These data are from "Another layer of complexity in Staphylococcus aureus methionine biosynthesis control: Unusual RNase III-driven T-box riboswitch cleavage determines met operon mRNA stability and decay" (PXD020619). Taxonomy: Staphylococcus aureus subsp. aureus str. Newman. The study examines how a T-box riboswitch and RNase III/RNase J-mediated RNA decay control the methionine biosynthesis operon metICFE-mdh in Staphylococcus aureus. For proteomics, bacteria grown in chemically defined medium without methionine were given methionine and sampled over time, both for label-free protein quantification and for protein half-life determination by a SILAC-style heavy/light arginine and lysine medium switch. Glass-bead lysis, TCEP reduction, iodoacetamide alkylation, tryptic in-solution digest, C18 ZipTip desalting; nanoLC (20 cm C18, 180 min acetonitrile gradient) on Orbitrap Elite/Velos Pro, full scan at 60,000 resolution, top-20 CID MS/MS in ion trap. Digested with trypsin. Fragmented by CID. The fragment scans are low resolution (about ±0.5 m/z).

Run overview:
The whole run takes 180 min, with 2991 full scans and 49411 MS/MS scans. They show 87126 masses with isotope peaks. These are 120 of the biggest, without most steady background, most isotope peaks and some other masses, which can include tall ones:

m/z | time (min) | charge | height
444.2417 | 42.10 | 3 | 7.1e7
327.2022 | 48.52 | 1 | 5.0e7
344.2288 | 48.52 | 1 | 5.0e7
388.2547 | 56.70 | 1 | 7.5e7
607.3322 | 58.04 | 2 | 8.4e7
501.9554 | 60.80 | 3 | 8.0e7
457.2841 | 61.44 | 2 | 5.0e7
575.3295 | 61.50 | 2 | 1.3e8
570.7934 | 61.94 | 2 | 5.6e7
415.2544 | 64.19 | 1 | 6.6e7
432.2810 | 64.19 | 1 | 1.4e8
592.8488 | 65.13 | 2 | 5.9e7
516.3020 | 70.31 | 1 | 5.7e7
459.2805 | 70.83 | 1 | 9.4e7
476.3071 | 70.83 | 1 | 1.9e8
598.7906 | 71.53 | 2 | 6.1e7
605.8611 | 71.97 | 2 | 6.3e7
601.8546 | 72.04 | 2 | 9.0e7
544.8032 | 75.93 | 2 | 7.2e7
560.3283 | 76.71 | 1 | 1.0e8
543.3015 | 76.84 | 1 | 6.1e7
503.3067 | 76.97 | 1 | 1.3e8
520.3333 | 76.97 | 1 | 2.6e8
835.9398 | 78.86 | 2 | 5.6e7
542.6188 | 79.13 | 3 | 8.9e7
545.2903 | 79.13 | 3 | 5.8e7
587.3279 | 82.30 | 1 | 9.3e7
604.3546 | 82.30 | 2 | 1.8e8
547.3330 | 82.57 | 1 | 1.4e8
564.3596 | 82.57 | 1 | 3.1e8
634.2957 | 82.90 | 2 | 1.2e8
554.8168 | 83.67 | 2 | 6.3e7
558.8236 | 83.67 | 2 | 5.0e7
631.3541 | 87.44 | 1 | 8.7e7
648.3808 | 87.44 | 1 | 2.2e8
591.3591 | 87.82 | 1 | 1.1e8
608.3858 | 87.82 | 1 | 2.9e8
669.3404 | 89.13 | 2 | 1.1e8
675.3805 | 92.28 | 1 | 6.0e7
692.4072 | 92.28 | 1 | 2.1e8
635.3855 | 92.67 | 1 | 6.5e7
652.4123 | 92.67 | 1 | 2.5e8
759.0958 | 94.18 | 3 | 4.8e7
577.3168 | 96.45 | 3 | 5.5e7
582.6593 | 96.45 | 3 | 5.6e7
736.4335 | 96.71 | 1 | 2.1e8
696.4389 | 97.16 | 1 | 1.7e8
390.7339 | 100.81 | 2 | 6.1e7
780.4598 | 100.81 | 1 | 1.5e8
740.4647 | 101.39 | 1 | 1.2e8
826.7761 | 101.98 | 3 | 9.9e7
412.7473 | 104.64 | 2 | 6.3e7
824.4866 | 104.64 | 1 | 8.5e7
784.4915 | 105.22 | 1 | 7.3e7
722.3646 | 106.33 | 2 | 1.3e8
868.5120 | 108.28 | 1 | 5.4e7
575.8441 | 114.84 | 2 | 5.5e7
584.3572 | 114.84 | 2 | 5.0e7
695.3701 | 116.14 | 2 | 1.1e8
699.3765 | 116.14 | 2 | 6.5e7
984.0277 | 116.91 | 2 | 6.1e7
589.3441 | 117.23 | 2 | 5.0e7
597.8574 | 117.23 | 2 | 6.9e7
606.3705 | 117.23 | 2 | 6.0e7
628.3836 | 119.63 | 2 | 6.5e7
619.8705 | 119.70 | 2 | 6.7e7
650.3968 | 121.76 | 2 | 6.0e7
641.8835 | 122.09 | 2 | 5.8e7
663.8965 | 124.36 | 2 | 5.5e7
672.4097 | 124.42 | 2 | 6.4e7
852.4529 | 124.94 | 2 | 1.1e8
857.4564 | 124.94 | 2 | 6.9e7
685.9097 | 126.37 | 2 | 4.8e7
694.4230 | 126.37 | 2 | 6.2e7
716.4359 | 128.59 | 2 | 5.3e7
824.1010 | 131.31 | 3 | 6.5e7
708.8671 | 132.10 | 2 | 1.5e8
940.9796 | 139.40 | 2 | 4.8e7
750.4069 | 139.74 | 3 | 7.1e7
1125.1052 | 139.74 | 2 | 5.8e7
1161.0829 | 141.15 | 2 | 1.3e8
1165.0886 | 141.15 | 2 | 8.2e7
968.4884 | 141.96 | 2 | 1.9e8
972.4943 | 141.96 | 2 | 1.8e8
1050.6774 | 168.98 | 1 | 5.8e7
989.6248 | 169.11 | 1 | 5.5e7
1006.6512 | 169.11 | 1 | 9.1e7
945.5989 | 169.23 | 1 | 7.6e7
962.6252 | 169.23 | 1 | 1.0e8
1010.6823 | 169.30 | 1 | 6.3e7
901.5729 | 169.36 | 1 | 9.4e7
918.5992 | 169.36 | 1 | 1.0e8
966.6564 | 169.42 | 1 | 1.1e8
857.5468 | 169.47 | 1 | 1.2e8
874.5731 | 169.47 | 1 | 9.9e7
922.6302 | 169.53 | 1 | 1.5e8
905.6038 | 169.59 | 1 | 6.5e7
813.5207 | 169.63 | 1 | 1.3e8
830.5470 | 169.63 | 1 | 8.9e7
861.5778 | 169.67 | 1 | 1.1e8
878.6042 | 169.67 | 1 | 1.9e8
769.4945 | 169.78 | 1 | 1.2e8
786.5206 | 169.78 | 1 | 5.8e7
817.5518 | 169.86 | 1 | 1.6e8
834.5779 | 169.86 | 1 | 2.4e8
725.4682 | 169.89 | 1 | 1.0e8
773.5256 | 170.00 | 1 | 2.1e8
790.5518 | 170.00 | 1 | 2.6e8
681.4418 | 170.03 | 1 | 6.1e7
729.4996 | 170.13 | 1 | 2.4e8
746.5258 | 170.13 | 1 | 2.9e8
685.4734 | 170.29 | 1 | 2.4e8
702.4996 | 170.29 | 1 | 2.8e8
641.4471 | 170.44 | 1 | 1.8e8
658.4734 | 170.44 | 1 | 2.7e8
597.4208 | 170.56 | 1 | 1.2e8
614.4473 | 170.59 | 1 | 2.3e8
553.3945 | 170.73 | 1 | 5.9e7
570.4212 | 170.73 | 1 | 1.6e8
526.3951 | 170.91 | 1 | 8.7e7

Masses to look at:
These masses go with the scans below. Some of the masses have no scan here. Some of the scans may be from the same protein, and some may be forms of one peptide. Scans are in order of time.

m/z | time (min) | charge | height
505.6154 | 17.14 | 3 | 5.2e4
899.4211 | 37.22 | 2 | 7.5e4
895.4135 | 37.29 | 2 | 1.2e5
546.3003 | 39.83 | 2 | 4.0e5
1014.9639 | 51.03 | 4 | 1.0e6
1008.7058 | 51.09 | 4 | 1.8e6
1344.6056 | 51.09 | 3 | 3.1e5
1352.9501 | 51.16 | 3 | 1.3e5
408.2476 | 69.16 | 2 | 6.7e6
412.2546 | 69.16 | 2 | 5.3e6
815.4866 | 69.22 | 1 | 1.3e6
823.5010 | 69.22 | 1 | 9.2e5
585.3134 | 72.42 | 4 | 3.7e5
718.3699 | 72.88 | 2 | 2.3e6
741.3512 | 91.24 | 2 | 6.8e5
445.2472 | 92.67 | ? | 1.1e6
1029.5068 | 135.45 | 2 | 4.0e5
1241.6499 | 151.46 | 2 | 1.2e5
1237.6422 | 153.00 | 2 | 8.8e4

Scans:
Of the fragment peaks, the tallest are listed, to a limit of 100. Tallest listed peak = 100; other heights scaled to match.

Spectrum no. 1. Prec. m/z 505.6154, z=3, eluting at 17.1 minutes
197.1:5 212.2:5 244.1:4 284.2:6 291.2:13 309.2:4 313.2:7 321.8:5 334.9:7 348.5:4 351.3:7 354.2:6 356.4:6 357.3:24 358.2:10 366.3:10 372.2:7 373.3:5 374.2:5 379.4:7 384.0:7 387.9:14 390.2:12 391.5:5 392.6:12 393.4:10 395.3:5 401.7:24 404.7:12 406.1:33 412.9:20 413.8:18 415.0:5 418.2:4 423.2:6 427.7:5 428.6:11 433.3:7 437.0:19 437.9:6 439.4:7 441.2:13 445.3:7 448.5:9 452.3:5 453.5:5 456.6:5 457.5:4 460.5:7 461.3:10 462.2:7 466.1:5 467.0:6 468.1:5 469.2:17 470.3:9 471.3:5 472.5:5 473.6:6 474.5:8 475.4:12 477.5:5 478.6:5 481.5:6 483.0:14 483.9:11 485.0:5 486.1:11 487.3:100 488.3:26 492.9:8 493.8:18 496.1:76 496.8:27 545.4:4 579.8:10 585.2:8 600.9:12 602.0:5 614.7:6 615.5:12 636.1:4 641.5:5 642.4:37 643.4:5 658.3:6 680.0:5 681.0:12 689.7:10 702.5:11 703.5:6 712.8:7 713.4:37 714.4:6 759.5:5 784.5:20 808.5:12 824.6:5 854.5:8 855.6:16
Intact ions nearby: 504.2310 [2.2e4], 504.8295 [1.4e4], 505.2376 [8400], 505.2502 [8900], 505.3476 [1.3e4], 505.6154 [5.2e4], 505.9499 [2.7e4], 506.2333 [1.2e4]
Interpreted peaks: y3 357.3 | y6 642.4 | y7 713.4 | y8 784.5 | b6++ 366.3 | b11++ 579.8 | b12++ 615.5 | y9++ or b8-H2O++ 428.6 | b13++ or y13-H2O++ 681.0 | y9 or b8-H2O 855.6 | y7 13C 714.4
Candidates, best first:
1. K(+8.01)R(+10.01)QTQAAAGVEAMK(+8.01), secure, 99%
Protein: Cell division protein FtsZ (ftsZ, P0A031)

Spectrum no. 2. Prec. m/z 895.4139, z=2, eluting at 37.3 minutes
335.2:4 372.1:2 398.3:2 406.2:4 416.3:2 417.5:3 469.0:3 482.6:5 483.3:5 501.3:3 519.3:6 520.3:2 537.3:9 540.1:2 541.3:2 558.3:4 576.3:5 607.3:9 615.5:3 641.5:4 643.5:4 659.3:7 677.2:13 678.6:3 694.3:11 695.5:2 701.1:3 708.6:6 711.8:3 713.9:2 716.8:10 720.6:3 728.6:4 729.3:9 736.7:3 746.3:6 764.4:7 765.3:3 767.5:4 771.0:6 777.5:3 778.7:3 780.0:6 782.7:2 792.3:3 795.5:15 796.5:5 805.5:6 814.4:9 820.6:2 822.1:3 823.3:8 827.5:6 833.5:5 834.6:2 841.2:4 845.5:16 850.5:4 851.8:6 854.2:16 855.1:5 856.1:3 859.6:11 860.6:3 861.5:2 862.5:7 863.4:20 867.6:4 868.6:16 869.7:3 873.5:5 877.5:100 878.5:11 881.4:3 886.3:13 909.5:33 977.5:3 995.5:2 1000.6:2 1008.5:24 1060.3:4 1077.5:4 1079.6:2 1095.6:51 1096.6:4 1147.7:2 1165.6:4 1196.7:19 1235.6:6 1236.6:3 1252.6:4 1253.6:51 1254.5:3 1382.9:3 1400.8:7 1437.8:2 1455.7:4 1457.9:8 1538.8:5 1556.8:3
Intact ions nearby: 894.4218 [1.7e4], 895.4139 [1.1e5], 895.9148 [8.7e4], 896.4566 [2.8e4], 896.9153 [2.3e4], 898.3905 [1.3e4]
Interpreted peaks: y3 335.2 | y4 406.2 | y6 607.3 | y7 694.3 | y8 795.5 | y9 909.5 | y10 1008.5 | y11 1095.6 | y12 1196.7 | y13 1253.6 | y15 1457.9 | y15++ 729.3 | y17++ 823.3 | b6 537.3 | b10 881.4 | b11 995.5 | b12 1096.6 | b16 1455.7 | b17 1556.8 | y8-H2O 777.5 | y13-H2O 1235.6 | y17-H2O++ 814.4 | b5-H2O 372.1 | b6-H2O 519.3 | b7-H2O 576.3 | b8-H2O 677.2 | b9-H2O 764.4 | b10-H2O 863.4 | b11-H2O 977.5 | b12-NH3 1079.6 | b13-H2O 1165.6 | b14-H2O 1252.6 | b17-H2O 1538.8 | parent-H2O++ 886.3 | b9-H2O 13C 765.3 | y8 13C 796.5 | y13 13C 1254.5
Candidates, best first:
1. SGSTGFGTSVNTSSNATSK, secure, 99%
Protein: Cell division protein FtsZ (ftsZ, P0A031)

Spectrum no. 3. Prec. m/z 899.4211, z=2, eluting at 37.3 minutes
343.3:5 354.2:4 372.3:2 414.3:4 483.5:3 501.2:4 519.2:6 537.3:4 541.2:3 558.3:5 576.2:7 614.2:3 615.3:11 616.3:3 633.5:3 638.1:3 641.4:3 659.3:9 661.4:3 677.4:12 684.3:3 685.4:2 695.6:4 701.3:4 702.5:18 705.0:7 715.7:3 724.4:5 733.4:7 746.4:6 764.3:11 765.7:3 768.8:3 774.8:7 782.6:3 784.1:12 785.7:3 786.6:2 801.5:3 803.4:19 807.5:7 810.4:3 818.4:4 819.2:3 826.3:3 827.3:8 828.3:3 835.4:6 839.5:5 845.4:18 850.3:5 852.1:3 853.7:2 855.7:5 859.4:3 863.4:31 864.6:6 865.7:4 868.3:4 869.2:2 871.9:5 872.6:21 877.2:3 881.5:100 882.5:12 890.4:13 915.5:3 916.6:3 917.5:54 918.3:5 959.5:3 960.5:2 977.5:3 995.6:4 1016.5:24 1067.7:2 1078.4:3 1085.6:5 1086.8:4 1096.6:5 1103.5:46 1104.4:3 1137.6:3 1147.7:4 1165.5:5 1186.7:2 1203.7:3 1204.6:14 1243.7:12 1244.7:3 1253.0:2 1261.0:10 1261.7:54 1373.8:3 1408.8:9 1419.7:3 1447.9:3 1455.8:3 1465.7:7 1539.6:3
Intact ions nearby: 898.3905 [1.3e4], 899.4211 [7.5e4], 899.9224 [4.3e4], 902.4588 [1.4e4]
Compared with scan 2, the neutral mass is about 8.01 Da heavier. Shared peaks include scan 2's b6, b10, b11 and b12. Shifted by that mass: scan 2's y3 to 343.3, y4 to 414.3, y6 to 615.3, y7 to 702.5, y8 to 803.4.
Interpreted peaks: y3 343.3 | y4 414.3 | y6 615.3 | y7 702.5 | y8 803.4 | y9 917.5 | y10 1016.5 | y11 1103.5 | y12 1204.6 | y13 1261.7 | y14 1408.8 | y15 1465.7 | y15++ 733.4 | y16++ 784.1 | y17++ 827.3 | b6 537.3 | b10 881.5 | b11 995.6 | b12 1096.6 | y11-H2O 1085.6 | y12-H2O 1186.7 | y13-H2O 1243.7 | b5-H2O 372.3 | b6-H2O 519.2 | b7-H2O 576.2 | b8-H2O 677.4 | b9-H2O 764.3 | b10-H2O 863.4 | b11-H2O 977.5 | b12-H2O 1078.4 | b13-H2O 1165.5 | parent-H2O++ 890.4 | y6 13C 616.3 | b10-H2O 13C 864.6 | b10 13C 882.5 | y9 13C 918.3 | y11 13C 1104.4
Candidates, best first:
1. SGSTGFGTSVNTSSNATSK(+8.01), secure, 99%
Protein: Cell division protein FtsZ (ftsZ, P0A031)

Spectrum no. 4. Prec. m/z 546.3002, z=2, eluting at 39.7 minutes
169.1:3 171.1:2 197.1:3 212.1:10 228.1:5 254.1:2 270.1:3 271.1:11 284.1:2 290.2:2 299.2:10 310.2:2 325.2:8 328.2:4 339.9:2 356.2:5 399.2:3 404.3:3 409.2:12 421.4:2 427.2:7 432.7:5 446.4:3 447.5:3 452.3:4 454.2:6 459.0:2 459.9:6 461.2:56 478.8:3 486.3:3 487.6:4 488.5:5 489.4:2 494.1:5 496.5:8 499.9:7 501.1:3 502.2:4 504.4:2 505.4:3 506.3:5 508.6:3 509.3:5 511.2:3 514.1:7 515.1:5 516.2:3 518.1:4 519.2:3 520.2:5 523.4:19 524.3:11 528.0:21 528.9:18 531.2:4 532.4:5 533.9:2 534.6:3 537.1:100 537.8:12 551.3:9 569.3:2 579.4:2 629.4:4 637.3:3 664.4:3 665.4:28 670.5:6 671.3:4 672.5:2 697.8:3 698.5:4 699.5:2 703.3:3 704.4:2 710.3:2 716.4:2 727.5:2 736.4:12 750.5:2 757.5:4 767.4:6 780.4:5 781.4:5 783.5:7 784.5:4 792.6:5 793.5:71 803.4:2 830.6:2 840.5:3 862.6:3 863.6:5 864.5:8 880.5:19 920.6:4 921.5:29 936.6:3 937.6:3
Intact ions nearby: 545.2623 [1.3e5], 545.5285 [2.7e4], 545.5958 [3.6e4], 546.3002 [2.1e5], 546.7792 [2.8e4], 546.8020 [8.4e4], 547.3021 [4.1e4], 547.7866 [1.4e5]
Interpreted peaks: y2 212.1 | y3 325.2 | y4 454.2 | y5 551.3 | y6 665.4 | y7 736.4 | y8 793.5 | y9 864.5 | y10 921.5 | y10++ 461.2 | b2 171.1 | b3 228.1 | b4 299.2 | b5 356.2 | b6 427.2 | b9 767.4 | b10 880.5 | b6-H2O 409.2 | b7-H2O 523.4 | a4 271.1 | a5 328.2 | parent-H2O++ 537.1
Candidates, best first:
1. GLGAGANPEIGK(+8.01), secure, 99%
Protein: Cell division protein FtsZ (ftsZ, P0A031)

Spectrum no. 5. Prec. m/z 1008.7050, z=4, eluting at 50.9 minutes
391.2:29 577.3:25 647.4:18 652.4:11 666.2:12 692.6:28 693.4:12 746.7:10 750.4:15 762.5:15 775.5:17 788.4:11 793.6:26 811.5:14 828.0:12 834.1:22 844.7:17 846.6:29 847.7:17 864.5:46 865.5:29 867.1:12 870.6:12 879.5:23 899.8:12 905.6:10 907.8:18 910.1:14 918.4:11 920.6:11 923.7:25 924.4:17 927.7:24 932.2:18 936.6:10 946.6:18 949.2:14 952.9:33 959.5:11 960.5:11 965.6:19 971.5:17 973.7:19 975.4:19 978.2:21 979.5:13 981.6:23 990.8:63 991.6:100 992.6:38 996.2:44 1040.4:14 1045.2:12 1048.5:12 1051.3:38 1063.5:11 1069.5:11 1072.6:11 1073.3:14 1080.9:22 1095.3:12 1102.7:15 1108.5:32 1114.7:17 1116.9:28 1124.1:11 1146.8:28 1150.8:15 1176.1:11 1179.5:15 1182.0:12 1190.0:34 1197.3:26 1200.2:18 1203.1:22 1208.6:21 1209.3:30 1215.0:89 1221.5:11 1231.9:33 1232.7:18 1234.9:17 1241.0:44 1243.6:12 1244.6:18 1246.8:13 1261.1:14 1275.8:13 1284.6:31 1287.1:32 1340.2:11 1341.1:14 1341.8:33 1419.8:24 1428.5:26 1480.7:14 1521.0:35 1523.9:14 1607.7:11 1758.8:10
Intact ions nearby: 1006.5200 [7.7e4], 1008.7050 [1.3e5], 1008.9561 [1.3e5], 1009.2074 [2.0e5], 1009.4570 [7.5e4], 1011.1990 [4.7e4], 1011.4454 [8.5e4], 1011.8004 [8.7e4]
Interpreted peaks: y3 391.2 | y5 577.3 | y8 864.5 | y9 992.6 | y10 1063.5 | b22++ 1072.6 | y7-H2O 775.5 | b7-H2O 647.4 | b11-H2O 991.6 | a11 981.6 | y7 or b24+++ 793.6 | y8 13C 865.5
Candidates, best first:
1. KSGSTGFGTSVNTSSNATSKDESFTSNSSNAQATDSVSER isolated at M+1, outside chance, 35%
2. KSGSTGFGTSVN(+0.98)TSSNATSKDESFTSNSSNAQATDSVSER, outside chance, 20%
3. KSGSTGFGTSVNTSSNATSKDESFTSN(+0.98)SSNAQATDSVSER, outside chance, 10%
4. KSGSTGFGTSVNTSSN(+0.98)ATSKDESFTSNSSNAQATDSVSER, outside chance, 10%
Protein: Cell division protein FtsZ (ftsZ, P0A031), if the peptide is right

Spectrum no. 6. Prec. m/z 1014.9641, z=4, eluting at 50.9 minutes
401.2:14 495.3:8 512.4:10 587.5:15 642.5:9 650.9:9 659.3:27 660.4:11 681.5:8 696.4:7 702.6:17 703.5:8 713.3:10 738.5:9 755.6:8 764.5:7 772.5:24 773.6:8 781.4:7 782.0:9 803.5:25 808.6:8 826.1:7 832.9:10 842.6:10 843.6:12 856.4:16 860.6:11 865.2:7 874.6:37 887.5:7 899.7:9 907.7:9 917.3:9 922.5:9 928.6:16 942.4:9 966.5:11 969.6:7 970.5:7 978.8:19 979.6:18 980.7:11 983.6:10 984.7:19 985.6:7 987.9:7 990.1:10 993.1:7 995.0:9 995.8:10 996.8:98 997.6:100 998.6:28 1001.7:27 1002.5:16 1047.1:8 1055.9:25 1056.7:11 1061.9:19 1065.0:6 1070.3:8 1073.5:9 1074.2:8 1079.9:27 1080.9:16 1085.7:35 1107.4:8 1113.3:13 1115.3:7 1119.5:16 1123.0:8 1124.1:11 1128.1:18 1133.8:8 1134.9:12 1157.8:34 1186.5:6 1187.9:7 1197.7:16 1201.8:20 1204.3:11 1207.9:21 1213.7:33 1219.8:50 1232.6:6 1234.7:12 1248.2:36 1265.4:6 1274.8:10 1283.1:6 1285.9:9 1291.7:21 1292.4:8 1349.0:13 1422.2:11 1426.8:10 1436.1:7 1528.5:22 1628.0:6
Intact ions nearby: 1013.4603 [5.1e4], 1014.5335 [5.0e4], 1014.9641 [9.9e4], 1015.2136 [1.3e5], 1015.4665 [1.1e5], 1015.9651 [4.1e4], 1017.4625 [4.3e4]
Interpreted peaks: y3 401.2 | y5 587.5 | y6 702.6 | y7 803.5 | y8 874.6 | y10 1073.5 | y11 1187.9 | y12 1274.8 | y13++ 681.5 | y14++ 738.5 | y15++ 782.0 | b13 1232.6 | b23++ 1124.1 | b24++ 1197.7 | b25++ 1248.2 | b27++ 1349.0 | b29++ 1436.1 | b30+++ 995.8 | b31++ 1528.5 | b33++ 1628.0 | b33+++ 1085.7 | b34+++ 1119.5 | b35+++ 1157.8 | b37+++ 1219.8 | b23-H2O++ 1115.3 | b29-H2O++ 1426.8 | b25+++ or y16++ 832.9 | y6 13C 703.5
Candidates, best first:
1. K(+8.01)SGSTGFGTSVNTSSNATSK(+8.01)DESFTSNSSNAQATDSVSER(+10.01), secure, 99%
Protein: Cell division protein FtsZ (ftsZ, P0A031)

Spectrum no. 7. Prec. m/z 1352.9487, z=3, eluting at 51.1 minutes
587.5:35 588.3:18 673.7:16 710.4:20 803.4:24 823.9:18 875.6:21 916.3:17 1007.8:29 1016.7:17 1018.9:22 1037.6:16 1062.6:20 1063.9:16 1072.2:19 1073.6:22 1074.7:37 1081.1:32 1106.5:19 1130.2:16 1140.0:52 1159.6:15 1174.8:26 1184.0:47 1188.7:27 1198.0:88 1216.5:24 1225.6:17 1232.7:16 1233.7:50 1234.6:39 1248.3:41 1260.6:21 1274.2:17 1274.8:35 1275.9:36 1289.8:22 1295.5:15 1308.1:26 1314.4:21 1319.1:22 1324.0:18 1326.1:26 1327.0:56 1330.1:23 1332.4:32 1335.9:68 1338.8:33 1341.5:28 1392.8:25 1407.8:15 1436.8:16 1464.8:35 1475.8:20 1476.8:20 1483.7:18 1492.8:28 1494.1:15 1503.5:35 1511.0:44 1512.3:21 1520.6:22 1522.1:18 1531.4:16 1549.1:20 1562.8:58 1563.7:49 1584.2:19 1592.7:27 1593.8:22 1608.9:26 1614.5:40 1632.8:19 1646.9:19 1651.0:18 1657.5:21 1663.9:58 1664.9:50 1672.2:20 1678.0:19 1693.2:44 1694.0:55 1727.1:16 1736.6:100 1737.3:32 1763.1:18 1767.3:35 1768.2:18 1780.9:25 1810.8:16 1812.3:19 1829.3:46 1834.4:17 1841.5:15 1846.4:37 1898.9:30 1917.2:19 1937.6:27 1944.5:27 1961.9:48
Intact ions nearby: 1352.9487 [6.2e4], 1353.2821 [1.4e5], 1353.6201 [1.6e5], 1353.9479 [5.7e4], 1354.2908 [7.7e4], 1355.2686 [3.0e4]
Same neutral mass as scan 6, in a different charge state and at about the same time. Shared peaks include that scan's b13, b24++, b25++, y5, y7, y10 and y12.
Interpreted peaks: y5 587.5 | y7 803.4 | y10 1073.6 | y12 1274.8 | y14 1475.8 | y15 1562.8 | y16 1663.9 | y17 1810.8 | y21++ 1140.0 | y23++ 1233.7 | y33++ 1693.2 | b7 673.7 | b13 1232.7 | b24++ 1198.0 | b25++ 1248.3 | b32++ 1592.7 | y16-NH3 1646.9 | b24-H2O++ 1188.7 | b35-H2O++ 1727.1 | b30++ or a16 1492.8 | y5 13C 588.3 | y14 13C 1476.8 | y15 13C 1563.7 | y16 13C 1664.9
Candidates, best first:
1. K(+8.01)SGSTGFGTSVNTSSNATSK(+8.01)DESFTSNSSNAQATDSVSER(+10.01), probable, 90%
Protein: Cell division protein FtsZ (ftsZ, P0A031)

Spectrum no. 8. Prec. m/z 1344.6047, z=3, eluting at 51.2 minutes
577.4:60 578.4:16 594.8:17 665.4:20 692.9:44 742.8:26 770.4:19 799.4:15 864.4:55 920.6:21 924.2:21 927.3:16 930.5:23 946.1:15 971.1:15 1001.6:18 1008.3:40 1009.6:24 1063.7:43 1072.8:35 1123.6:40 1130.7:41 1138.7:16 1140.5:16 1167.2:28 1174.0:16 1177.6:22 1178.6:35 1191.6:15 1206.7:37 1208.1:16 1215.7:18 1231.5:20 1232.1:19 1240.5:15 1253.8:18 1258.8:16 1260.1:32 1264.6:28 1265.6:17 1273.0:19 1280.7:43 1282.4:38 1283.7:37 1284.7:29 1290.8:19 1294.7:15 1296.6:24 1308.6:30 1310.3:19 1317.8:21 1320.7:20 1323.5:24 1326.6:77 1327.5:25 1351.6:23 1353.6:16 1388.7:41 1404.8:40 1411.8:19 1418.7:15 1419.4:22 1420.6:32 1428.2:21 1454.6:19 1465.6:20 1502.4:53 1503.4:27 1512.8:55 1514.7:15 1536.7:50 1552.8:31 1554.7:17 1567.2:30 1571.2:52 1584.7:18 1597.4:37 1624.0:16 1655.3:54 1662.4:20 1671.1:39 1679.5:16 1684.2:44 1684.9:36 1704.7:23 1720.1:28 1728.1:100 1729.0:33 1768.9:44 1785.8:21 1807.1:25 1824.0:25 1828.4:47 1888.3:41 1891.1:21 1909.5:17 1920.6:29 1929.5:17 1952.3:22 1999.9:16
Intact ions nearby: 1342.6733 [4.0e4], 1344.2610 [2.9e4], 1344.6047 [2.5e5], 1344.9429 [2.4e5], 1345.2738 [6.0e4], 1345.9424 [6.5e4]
Interpreted peaks: y5 577.4 | y8 864.4 | y10 1063.7 | y11 1177.6 | y12 1264.6 | y13 1351.6 | y14 1465.6 | y15 1552.8 | y21++ 1130.7 | y22++ 1174.0 | y24++ 1260.1 | y32++ 1655.3 | y33++ 1684.2 | y35++ 1785.8 | y37+++ 1253.8 | y38+++ 1273.0 | y39++ 1952.3 | b7 665.4 | b11 1009.6 | b12 1123.6 | b16 1512.8 | b18 1684.9 | b21++ 1008.3 | b22++ 1072.8 | b25++ 1240.5 | b26++ 1283.7 | b32++ 1584.7 | b35++ 1728.1 | y19-NH3 1999.9 | b14-NH3 1294.7 | b29-H2O++ 1418.7 | y5 13C 578.4 | y12 13C 1265.6
Candidates, best first:
1. KSGSTGFGTSVNTSSNATSKDESFTSNSSNAQATDSVSER isolated at M+1, favoured, 65%
2. KSGSTGFGTSVNTSSN(+0.98)ATSKDESFTSNSSNAQATDSVSER, outside chance, 15%
Protein: Cell division protein FtsZ (ftsZ, P0A031), if the peptide is right

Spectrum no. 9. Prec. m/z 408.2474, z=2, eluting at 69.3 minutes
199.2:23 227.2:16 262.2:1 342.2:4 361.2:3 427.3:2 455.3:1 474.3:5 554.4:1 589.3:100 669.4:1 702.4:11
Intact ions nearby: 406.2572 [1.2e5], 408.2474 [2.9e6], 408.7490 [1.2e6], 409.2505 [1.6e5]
Interpreted peaks: y2 262.2 | y3 361.2 | y4 474.3 | y5 589.3 | y6 702.4 | b2 227.2 | b3 342.2 | b4 455.3 | b5 554.4 | b6 669.4 | a2 199.2
Candidates, best first:
1. LLDIVDK, secure, 99%
Protein: Cell division protein FtsZ (ftsZ, P0A031)

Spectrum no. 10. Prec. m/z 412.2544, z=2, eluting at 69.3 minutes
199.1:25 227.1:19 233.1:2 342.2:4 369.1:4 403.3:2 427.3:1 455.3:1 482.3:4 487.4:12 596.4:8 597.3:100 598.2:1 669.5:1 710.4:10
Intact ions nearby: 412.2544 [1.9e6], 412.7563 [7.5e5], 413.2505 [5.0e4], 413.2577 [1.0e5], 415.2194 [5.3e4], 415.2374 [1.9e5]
Relative to scan 9, the neutral mass is about 8.01 Da heavier. The peaks in common include that scan's b2, b3, b4 and b6. Shifted by that mass: scan 9's y3 to 369.1, y4 to 482.3, y5 to 597.3, y6 to 710.4.
Interpreted peaks: y3 369.1 | y4 482.3 | y5 597.3 | y6 710.4 | b2 227.1 | b3 342.2 | b4 455.3 | b6 669.5 | a2 199.1 | y5 13C 598.2
Candidates, best first:
1. LLDIVDK(+8.01), secure, 99%
Protein: Cell division protein FtsZ (ftsZ, P0A031)

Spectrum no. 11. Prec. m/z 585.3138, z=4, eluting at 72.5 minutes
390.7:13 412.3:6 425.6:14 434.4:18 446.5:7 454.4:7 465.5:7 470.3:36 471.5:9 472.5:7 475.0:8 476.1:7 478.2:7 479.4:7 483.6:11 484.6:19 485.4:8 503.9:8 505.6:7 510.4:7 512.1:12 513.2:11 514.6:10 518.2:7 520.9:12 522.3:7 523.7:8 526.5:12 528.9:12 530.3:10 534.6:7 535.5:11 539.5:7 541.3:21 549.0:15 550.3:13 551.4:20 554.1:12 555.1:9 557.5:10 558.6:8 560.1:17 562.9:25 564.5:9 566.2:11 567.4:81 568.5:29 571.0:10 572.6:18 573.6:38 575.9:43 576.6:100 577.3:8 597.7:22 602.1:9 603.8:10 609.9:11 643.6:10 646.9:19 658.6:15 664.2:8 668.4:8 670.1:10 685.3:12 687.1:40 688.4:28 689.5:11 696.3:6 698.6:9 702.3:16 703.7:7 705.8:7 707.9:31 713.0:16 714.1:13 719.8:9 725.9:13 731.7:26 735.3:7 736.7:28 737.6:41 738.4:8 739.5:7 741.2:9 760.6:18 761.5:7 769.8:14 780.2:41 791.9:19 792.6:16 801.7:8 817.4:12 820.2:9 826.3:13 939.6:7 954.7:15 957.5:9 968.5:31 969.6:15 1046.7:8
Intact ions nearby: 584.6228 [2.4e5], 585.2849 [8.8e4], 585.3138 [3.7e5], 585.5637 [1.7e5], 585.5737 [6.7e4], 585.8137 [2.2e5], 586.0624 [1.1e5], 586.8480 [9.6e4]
Interpreted peaks: y5 551.4 | y9 1046.7 | y10++ 573.6 | y11++ 602.1 | y12++ 658.6 | y13++ 687.1 | y14++ 736.7 | y21+++ 737.6 | b5 530.3 | b8++ 434.4 | b20+++ 707.9 | b13++ or y18+++ 646.9 | y15++ or b7 780.2
Candidates, best first:
1. KANSELHSVGLGVMNLHGYLAK, secure, 99%
Protein: Ribonucleoside-diphosphate reductase (nrdE, A0A0H3KF30)

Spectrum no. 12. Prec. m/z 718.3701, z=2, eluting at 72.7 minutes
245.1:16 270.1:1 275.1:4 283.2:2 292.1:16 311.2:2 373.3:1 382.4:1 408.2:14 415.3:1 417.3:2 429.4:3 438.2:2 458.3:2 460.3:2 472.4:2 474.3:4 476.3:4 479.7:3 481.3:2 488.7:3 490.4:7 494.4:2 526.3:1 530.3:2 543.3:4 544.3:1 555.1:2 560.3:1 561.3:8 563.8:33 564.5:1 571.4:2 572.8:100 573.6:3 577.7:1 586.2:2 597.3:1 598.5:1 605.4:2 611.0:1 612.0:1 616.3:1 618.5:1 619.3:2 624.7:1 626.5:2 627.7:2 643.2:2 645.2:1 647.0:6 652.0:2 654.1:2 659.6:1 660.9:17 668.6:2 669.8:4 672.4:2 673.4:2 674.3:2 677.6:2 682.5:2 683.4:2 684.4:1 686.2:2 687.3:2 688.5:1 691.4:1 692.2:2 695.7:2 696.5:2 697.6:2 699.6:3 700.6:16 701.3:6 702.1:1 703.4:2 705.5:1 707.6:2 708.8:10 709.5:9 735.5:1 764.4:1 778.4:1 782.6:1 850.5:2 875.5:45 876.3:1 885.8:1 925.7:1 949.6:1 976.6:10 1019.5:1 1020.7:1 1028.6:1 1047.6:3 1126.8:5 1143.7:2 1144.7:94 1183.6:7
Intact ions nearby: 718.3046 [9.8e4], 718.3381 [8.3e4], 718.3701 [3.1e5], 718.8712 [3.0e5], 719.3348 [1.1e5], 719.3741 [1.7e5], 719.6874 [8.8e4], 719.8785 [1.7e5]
Interpreted peaks: y5 530.3 | y8 875.5 | y9 976.6 | y9++ 488.7 | y10 1047.6 | y11 1144.7 | y11++ 572.8 | b2 292.1 | b5 561.3 | y8-H2O++ 429.4 | y11-H2O 1126.8 | y11-H2O++ 563.8 | b2-NH3 275.1 | b5-H2O 543.3 | parent-H2O++ 709.5
Candidates, best first:
1. YQPATPTFLNAGR, secure, 99%
Protein: Ribonucleoside-diphosphate reductase (nrdE, A0A0H3KF30)

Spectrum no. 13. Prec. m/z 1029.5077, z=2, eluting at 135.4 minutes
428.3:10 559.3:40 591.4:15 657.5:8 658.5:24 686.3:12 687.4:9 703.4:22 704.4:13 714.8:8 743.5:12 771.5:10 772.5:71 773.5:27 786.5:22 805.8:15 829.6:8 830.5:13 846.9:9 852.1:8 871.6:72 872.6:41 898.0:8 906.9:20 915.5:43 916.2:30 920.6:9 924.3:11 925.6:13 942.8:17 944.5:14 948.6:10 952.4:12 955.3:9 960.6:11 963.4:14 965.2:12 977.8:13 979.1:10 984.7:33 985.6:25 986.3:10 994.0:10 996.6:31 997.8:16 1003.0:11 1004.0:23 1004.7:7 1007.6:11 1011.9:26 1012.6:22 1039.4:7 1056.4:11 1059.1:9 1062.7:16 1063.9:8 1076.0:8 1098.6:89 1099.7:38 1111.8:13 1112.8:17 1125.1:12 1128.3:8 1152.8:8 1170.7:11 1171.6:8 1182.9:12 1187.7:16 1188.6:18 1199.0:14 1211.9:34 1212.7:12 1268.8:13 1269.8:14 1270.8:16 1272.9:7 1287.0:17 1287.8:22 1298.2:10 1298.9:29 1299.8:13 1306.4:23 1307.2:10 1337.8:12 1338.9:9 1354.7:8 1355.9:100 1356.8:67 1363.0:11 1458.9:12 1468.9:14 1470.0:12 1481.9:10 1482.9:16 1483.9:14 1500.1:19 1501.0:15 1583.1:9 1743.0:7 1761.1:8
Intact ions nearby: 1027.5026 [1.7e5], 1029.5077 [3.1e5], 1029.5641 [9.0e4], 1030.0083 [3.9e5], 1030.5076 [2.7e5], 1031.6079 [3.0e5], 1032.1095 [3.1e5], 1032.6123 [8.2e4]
Interpreted peaks: y4 428.3 | y5 559.3 | y6 658.5 | y7 772.5 | y8 871.6 | y9 984.7 | y10 1098.6 | y11 1211.9 | y12 1298.9 | y13 1355.9 | y14 1468.9 | y15 1583.1 | y17++ 915.5 | b6 703.4 | b9 960.6 | b11 1187.7 | b12 1287.0 | b14 1500.1 | y13-H2O 1337.8 | b6-NH3 686.3 | b7-NH3 743.5 | b8-H2O 829.6 | b8-NH3 830.5 | b11-NH3 1170.7 | b12-H2O 1268.8 | b12-NH3 1269.8 | b14-H2O 1481.9 | b14-NH3 1482.9 | b6 13C 704.4 | y7 13C 773.5 | y8 13C 872.6 | y9 13C 985.6 | y10 13C 1099.7 | b11-NH3 13C 1171.6 | y11 13C 1212.7 | y12 13C 1299.8 | y13-H2O 13C 1338.9 | y13 13C 1356.8 | y14 13C 1470.0 | b14-NH3 13C 1483.9 | b14 13C 1501.0
Candidates, best first:
1. DISC(+57.02)NLGSLNIVNVMESGK(+8.01), secure, 99%
Protein: Ribonucleoside-diphosphate reductase (nrdE, A0A0H3KF30)

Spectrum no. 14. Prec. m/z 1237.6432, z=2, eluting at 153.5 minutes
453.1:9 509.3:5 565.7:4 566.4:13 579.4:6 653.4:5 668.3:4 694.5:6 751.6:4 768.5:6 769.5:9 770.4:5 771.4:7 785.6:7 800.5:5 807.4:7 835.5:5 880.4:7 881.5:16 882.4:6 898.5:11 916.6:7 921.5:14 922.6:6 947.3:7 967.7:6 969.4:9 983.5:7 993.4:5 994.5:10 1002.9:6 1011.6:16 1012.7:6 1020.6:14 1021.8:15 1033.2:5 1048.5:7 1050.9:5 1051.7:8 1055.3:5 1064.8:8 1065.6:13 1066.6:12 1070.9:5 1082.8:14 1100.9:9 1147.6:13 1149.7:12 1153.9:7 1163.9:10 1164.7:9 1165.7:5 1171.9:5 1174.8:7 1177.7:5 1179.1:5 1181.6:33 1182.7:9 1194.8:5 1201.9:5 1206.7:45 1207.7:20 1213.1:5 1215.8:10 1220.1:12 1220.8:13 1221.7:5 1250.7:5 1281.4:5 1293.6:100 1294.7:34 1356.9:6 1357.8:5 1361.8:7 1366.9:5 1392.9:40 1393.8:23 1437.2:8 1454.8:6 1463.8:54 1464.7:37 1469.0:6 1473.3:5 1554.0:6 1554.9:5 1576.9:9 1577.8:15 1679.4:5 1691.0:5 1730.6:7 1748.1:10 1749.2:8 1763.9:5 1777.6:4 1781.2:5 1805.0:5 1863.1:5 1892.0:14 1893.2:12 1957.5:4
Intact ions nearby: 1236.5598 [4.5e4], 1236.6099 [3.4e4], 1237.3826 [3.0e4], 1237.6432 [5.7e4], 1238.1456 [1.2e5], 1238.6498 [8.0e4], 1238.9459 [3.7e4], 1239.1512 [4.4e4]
Interpreted peaks: y5 579.4 | y6 694.5 | y7 807.4 | y8 921.5 | y9 1020.6 | y10 1149.7 | y11 1206.7 | y12 1293.6 | y13 1392.9 | y14 1463.8 | y15 1576.9 | y17 1805.0 | y18 1892.0 | b8 785.6 | b9 898.5 | b10 1011.6 | b11 1082.8 | b12 1181.6 | b15 1454.8 | b16 1554.0 | b6-NH3 566.4 | b7-NH3 653.4 | b8-NH3 768.5 | b9-H2O 880.4 | b9-NH3 881.5 | b10-NH3 994.5 | b11-H2O 1064.8 | b11-NH3 1065.6 | b12-H2O 1163.9 | b13-H2O 1250.7 | b18-NH3 1763.9 | b9-NH3 13C 882.4 | y8 13C 922.6 | b10 13C 1012.7 | b12 13C 1182.7 | y11 13C 1207.7 | y12 13C 1294.7 | y13 13C 1393.8 | y14 13C 1464.7 | b16 13C 1554.9
Candidates, best first:
1. QGVQGISDLIAVSGEVNLDFADVK, secure, 99%
Protein: Cell division protein FtsZ (ftsZ, P0A031)

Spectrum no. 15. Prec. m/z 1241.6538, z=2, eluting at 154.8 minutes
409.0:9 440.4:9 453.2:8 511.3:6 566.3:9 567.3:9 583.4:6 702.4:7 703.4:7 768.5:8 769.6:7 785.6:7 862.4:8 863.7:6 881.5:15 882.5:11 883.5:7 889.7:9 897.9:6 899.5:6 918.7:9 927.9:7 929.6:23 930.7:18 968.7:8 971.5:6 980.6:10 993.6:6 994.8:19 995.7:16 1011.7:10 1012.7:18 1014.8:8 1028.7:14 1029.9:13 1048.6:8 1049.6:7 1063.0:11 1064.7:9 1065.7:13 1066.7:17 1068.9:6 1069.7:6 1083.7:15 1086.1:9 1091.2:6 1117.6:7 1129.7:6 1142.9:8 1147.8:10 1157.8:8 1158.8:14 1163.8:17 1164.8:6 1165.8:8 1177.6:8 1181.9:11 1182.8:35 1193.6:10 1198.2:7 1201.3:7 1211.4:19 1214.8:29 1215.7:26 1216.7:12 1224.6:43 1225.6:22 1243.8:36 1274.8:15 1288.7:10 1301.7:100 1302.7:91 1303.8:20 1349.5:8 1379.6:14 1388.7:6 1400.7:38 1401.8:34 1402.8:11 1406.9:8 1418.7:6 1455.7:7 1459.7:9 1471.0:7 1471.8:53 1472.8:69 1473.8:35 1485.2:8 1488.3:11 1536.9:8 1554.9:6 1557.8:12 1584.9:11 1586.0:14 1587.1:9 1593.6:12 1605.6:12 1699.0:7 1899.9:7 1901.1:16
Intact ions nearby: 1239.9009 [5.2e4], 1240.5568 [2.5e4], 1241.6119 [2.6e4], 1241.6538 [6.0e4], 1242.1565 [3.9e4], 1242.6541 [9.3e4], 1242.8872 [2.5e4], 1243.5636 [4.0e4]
Compared with scan 14, this peptide measures about 8.02 Da heavier. Shared peaks include that scan's b8 and b10. Moved by the same mass: that scan's y6 to 702.4, y8 to 929.6, y9 to 1028.7, y10 to 1157.8, y11 to 1214.8.
Interpreted peaks: y4 440.4 | y6 702.4 | y8 929.6 | y9 1028.7 | y10 1157.8 | y11 1214.8 | y12 1301.7 | y13 1400.7 | y14 1471.8 | y15 1584.9 | y18 1899.9 | y23++ 1177.6 | b6 583.4 | b8 785.6 | b10 1011.7 | b6-NH3 566.3 | b8-NH3 768.5 | b9-NH3 881.5 | b10-H2O 993.6 | b11-H2O 1064.7 | b11-NH3 1065.7 | b12-H2O 1163.8 | b16-NH3 1536.9 | y11 13C 1215.7 | y12 13C 1302.7 | y13 13C 1401.8
Candidates, best first:
1. QGVQGISDLIAVSGEVNLDFADVK(+8.01), secure, 99%
Protein: Cell division protein FtsZ (ftsZ, P0A031)

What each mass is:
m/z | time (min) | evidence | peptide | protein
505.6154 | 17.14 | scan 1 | K(+8.01)R(+10.01)QTQAAAGVEAMK(+8.01) | ftsZ
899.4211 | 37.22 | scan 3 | SGSTGFGTSVNTSSNATSK(+8.01) | ftsZ
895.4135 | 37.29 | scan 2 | SGSTGFGTSVNTSSNATSK | ftsZ
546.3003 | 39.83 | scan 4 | GLGAGANPEIGK(+8.01) | ftsZ
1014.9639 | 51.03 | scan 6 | K(+8.01)SGSTGFGTSVNTSSNATSK(+8.01)DESFTSNSSNAQATDSVSER(+10.01) | ftsZ
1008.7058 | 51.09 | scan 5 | KSGSTGFGTSVNTSSNATSKDESFTSNSSNAQATDSVSER isolated at M+1 (only a guess) | ftsZ, if the peptide is right
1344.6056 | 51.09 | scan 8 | KSGSTGFGTSVNTSSNATSKDESFTSNSSNAQATDSVSER isolated at M+1 (uncertain) | ftsZ, if the peptide is right
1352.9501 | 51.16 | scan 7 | K(+8.01)SGSTGFGTSVNTSSNATSK(+8.01)DESFTSNSSNAQATDSVSER(+10.01) | ftsZ
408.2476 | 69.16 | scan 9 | LLDIVDK | ftsZ
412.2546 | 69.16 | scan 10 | LLDIVDK(+8.01) | ftsZ
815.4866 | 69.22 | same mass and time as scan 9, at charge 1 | LLDIVDK | ftsZ
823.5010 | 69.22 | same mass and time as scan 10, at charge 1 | LLDIVDK(+8.01) | ftsZ
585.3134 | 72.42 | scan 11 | KANSELHSVGLGVMNLHGYLAK | nrdE
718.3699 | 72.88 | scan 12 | YQPATPTFLNAGR | nrdE
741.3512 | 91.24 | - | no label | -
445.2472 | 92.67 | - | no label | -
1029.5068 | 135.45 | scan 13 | DISC(+57.02)NLGSLNIVNVMESGK(+8.01) | nrdE
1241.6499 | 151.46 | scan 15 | QGVQGISDLIAVSGEVNLDFADVK(+8.01) | ftsZ
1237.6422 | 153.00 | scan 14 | QGVQGISDLIAVSGEVNLDFADVK | ftsZ

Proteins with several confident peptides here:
- Scans 1, 2, 3, 4, 6, 7, 9, 10, 14 and 15: 6 peptides of Cell division protein FtsZ (ftsZ, P0A031). These scans cover residues 68-79, 142-155, 169-175, 192-215 and 325-364 of its 390 residues. Scans 5 and 8 may belong here too.
- Scans 11, 12 and 13: 3 peptides of Ribonucleoside-diphosphate reductase (nrdE, A0A0H3KF30). These scans cover residues 167-179, 424-442 and 471-492 of its 718 residues.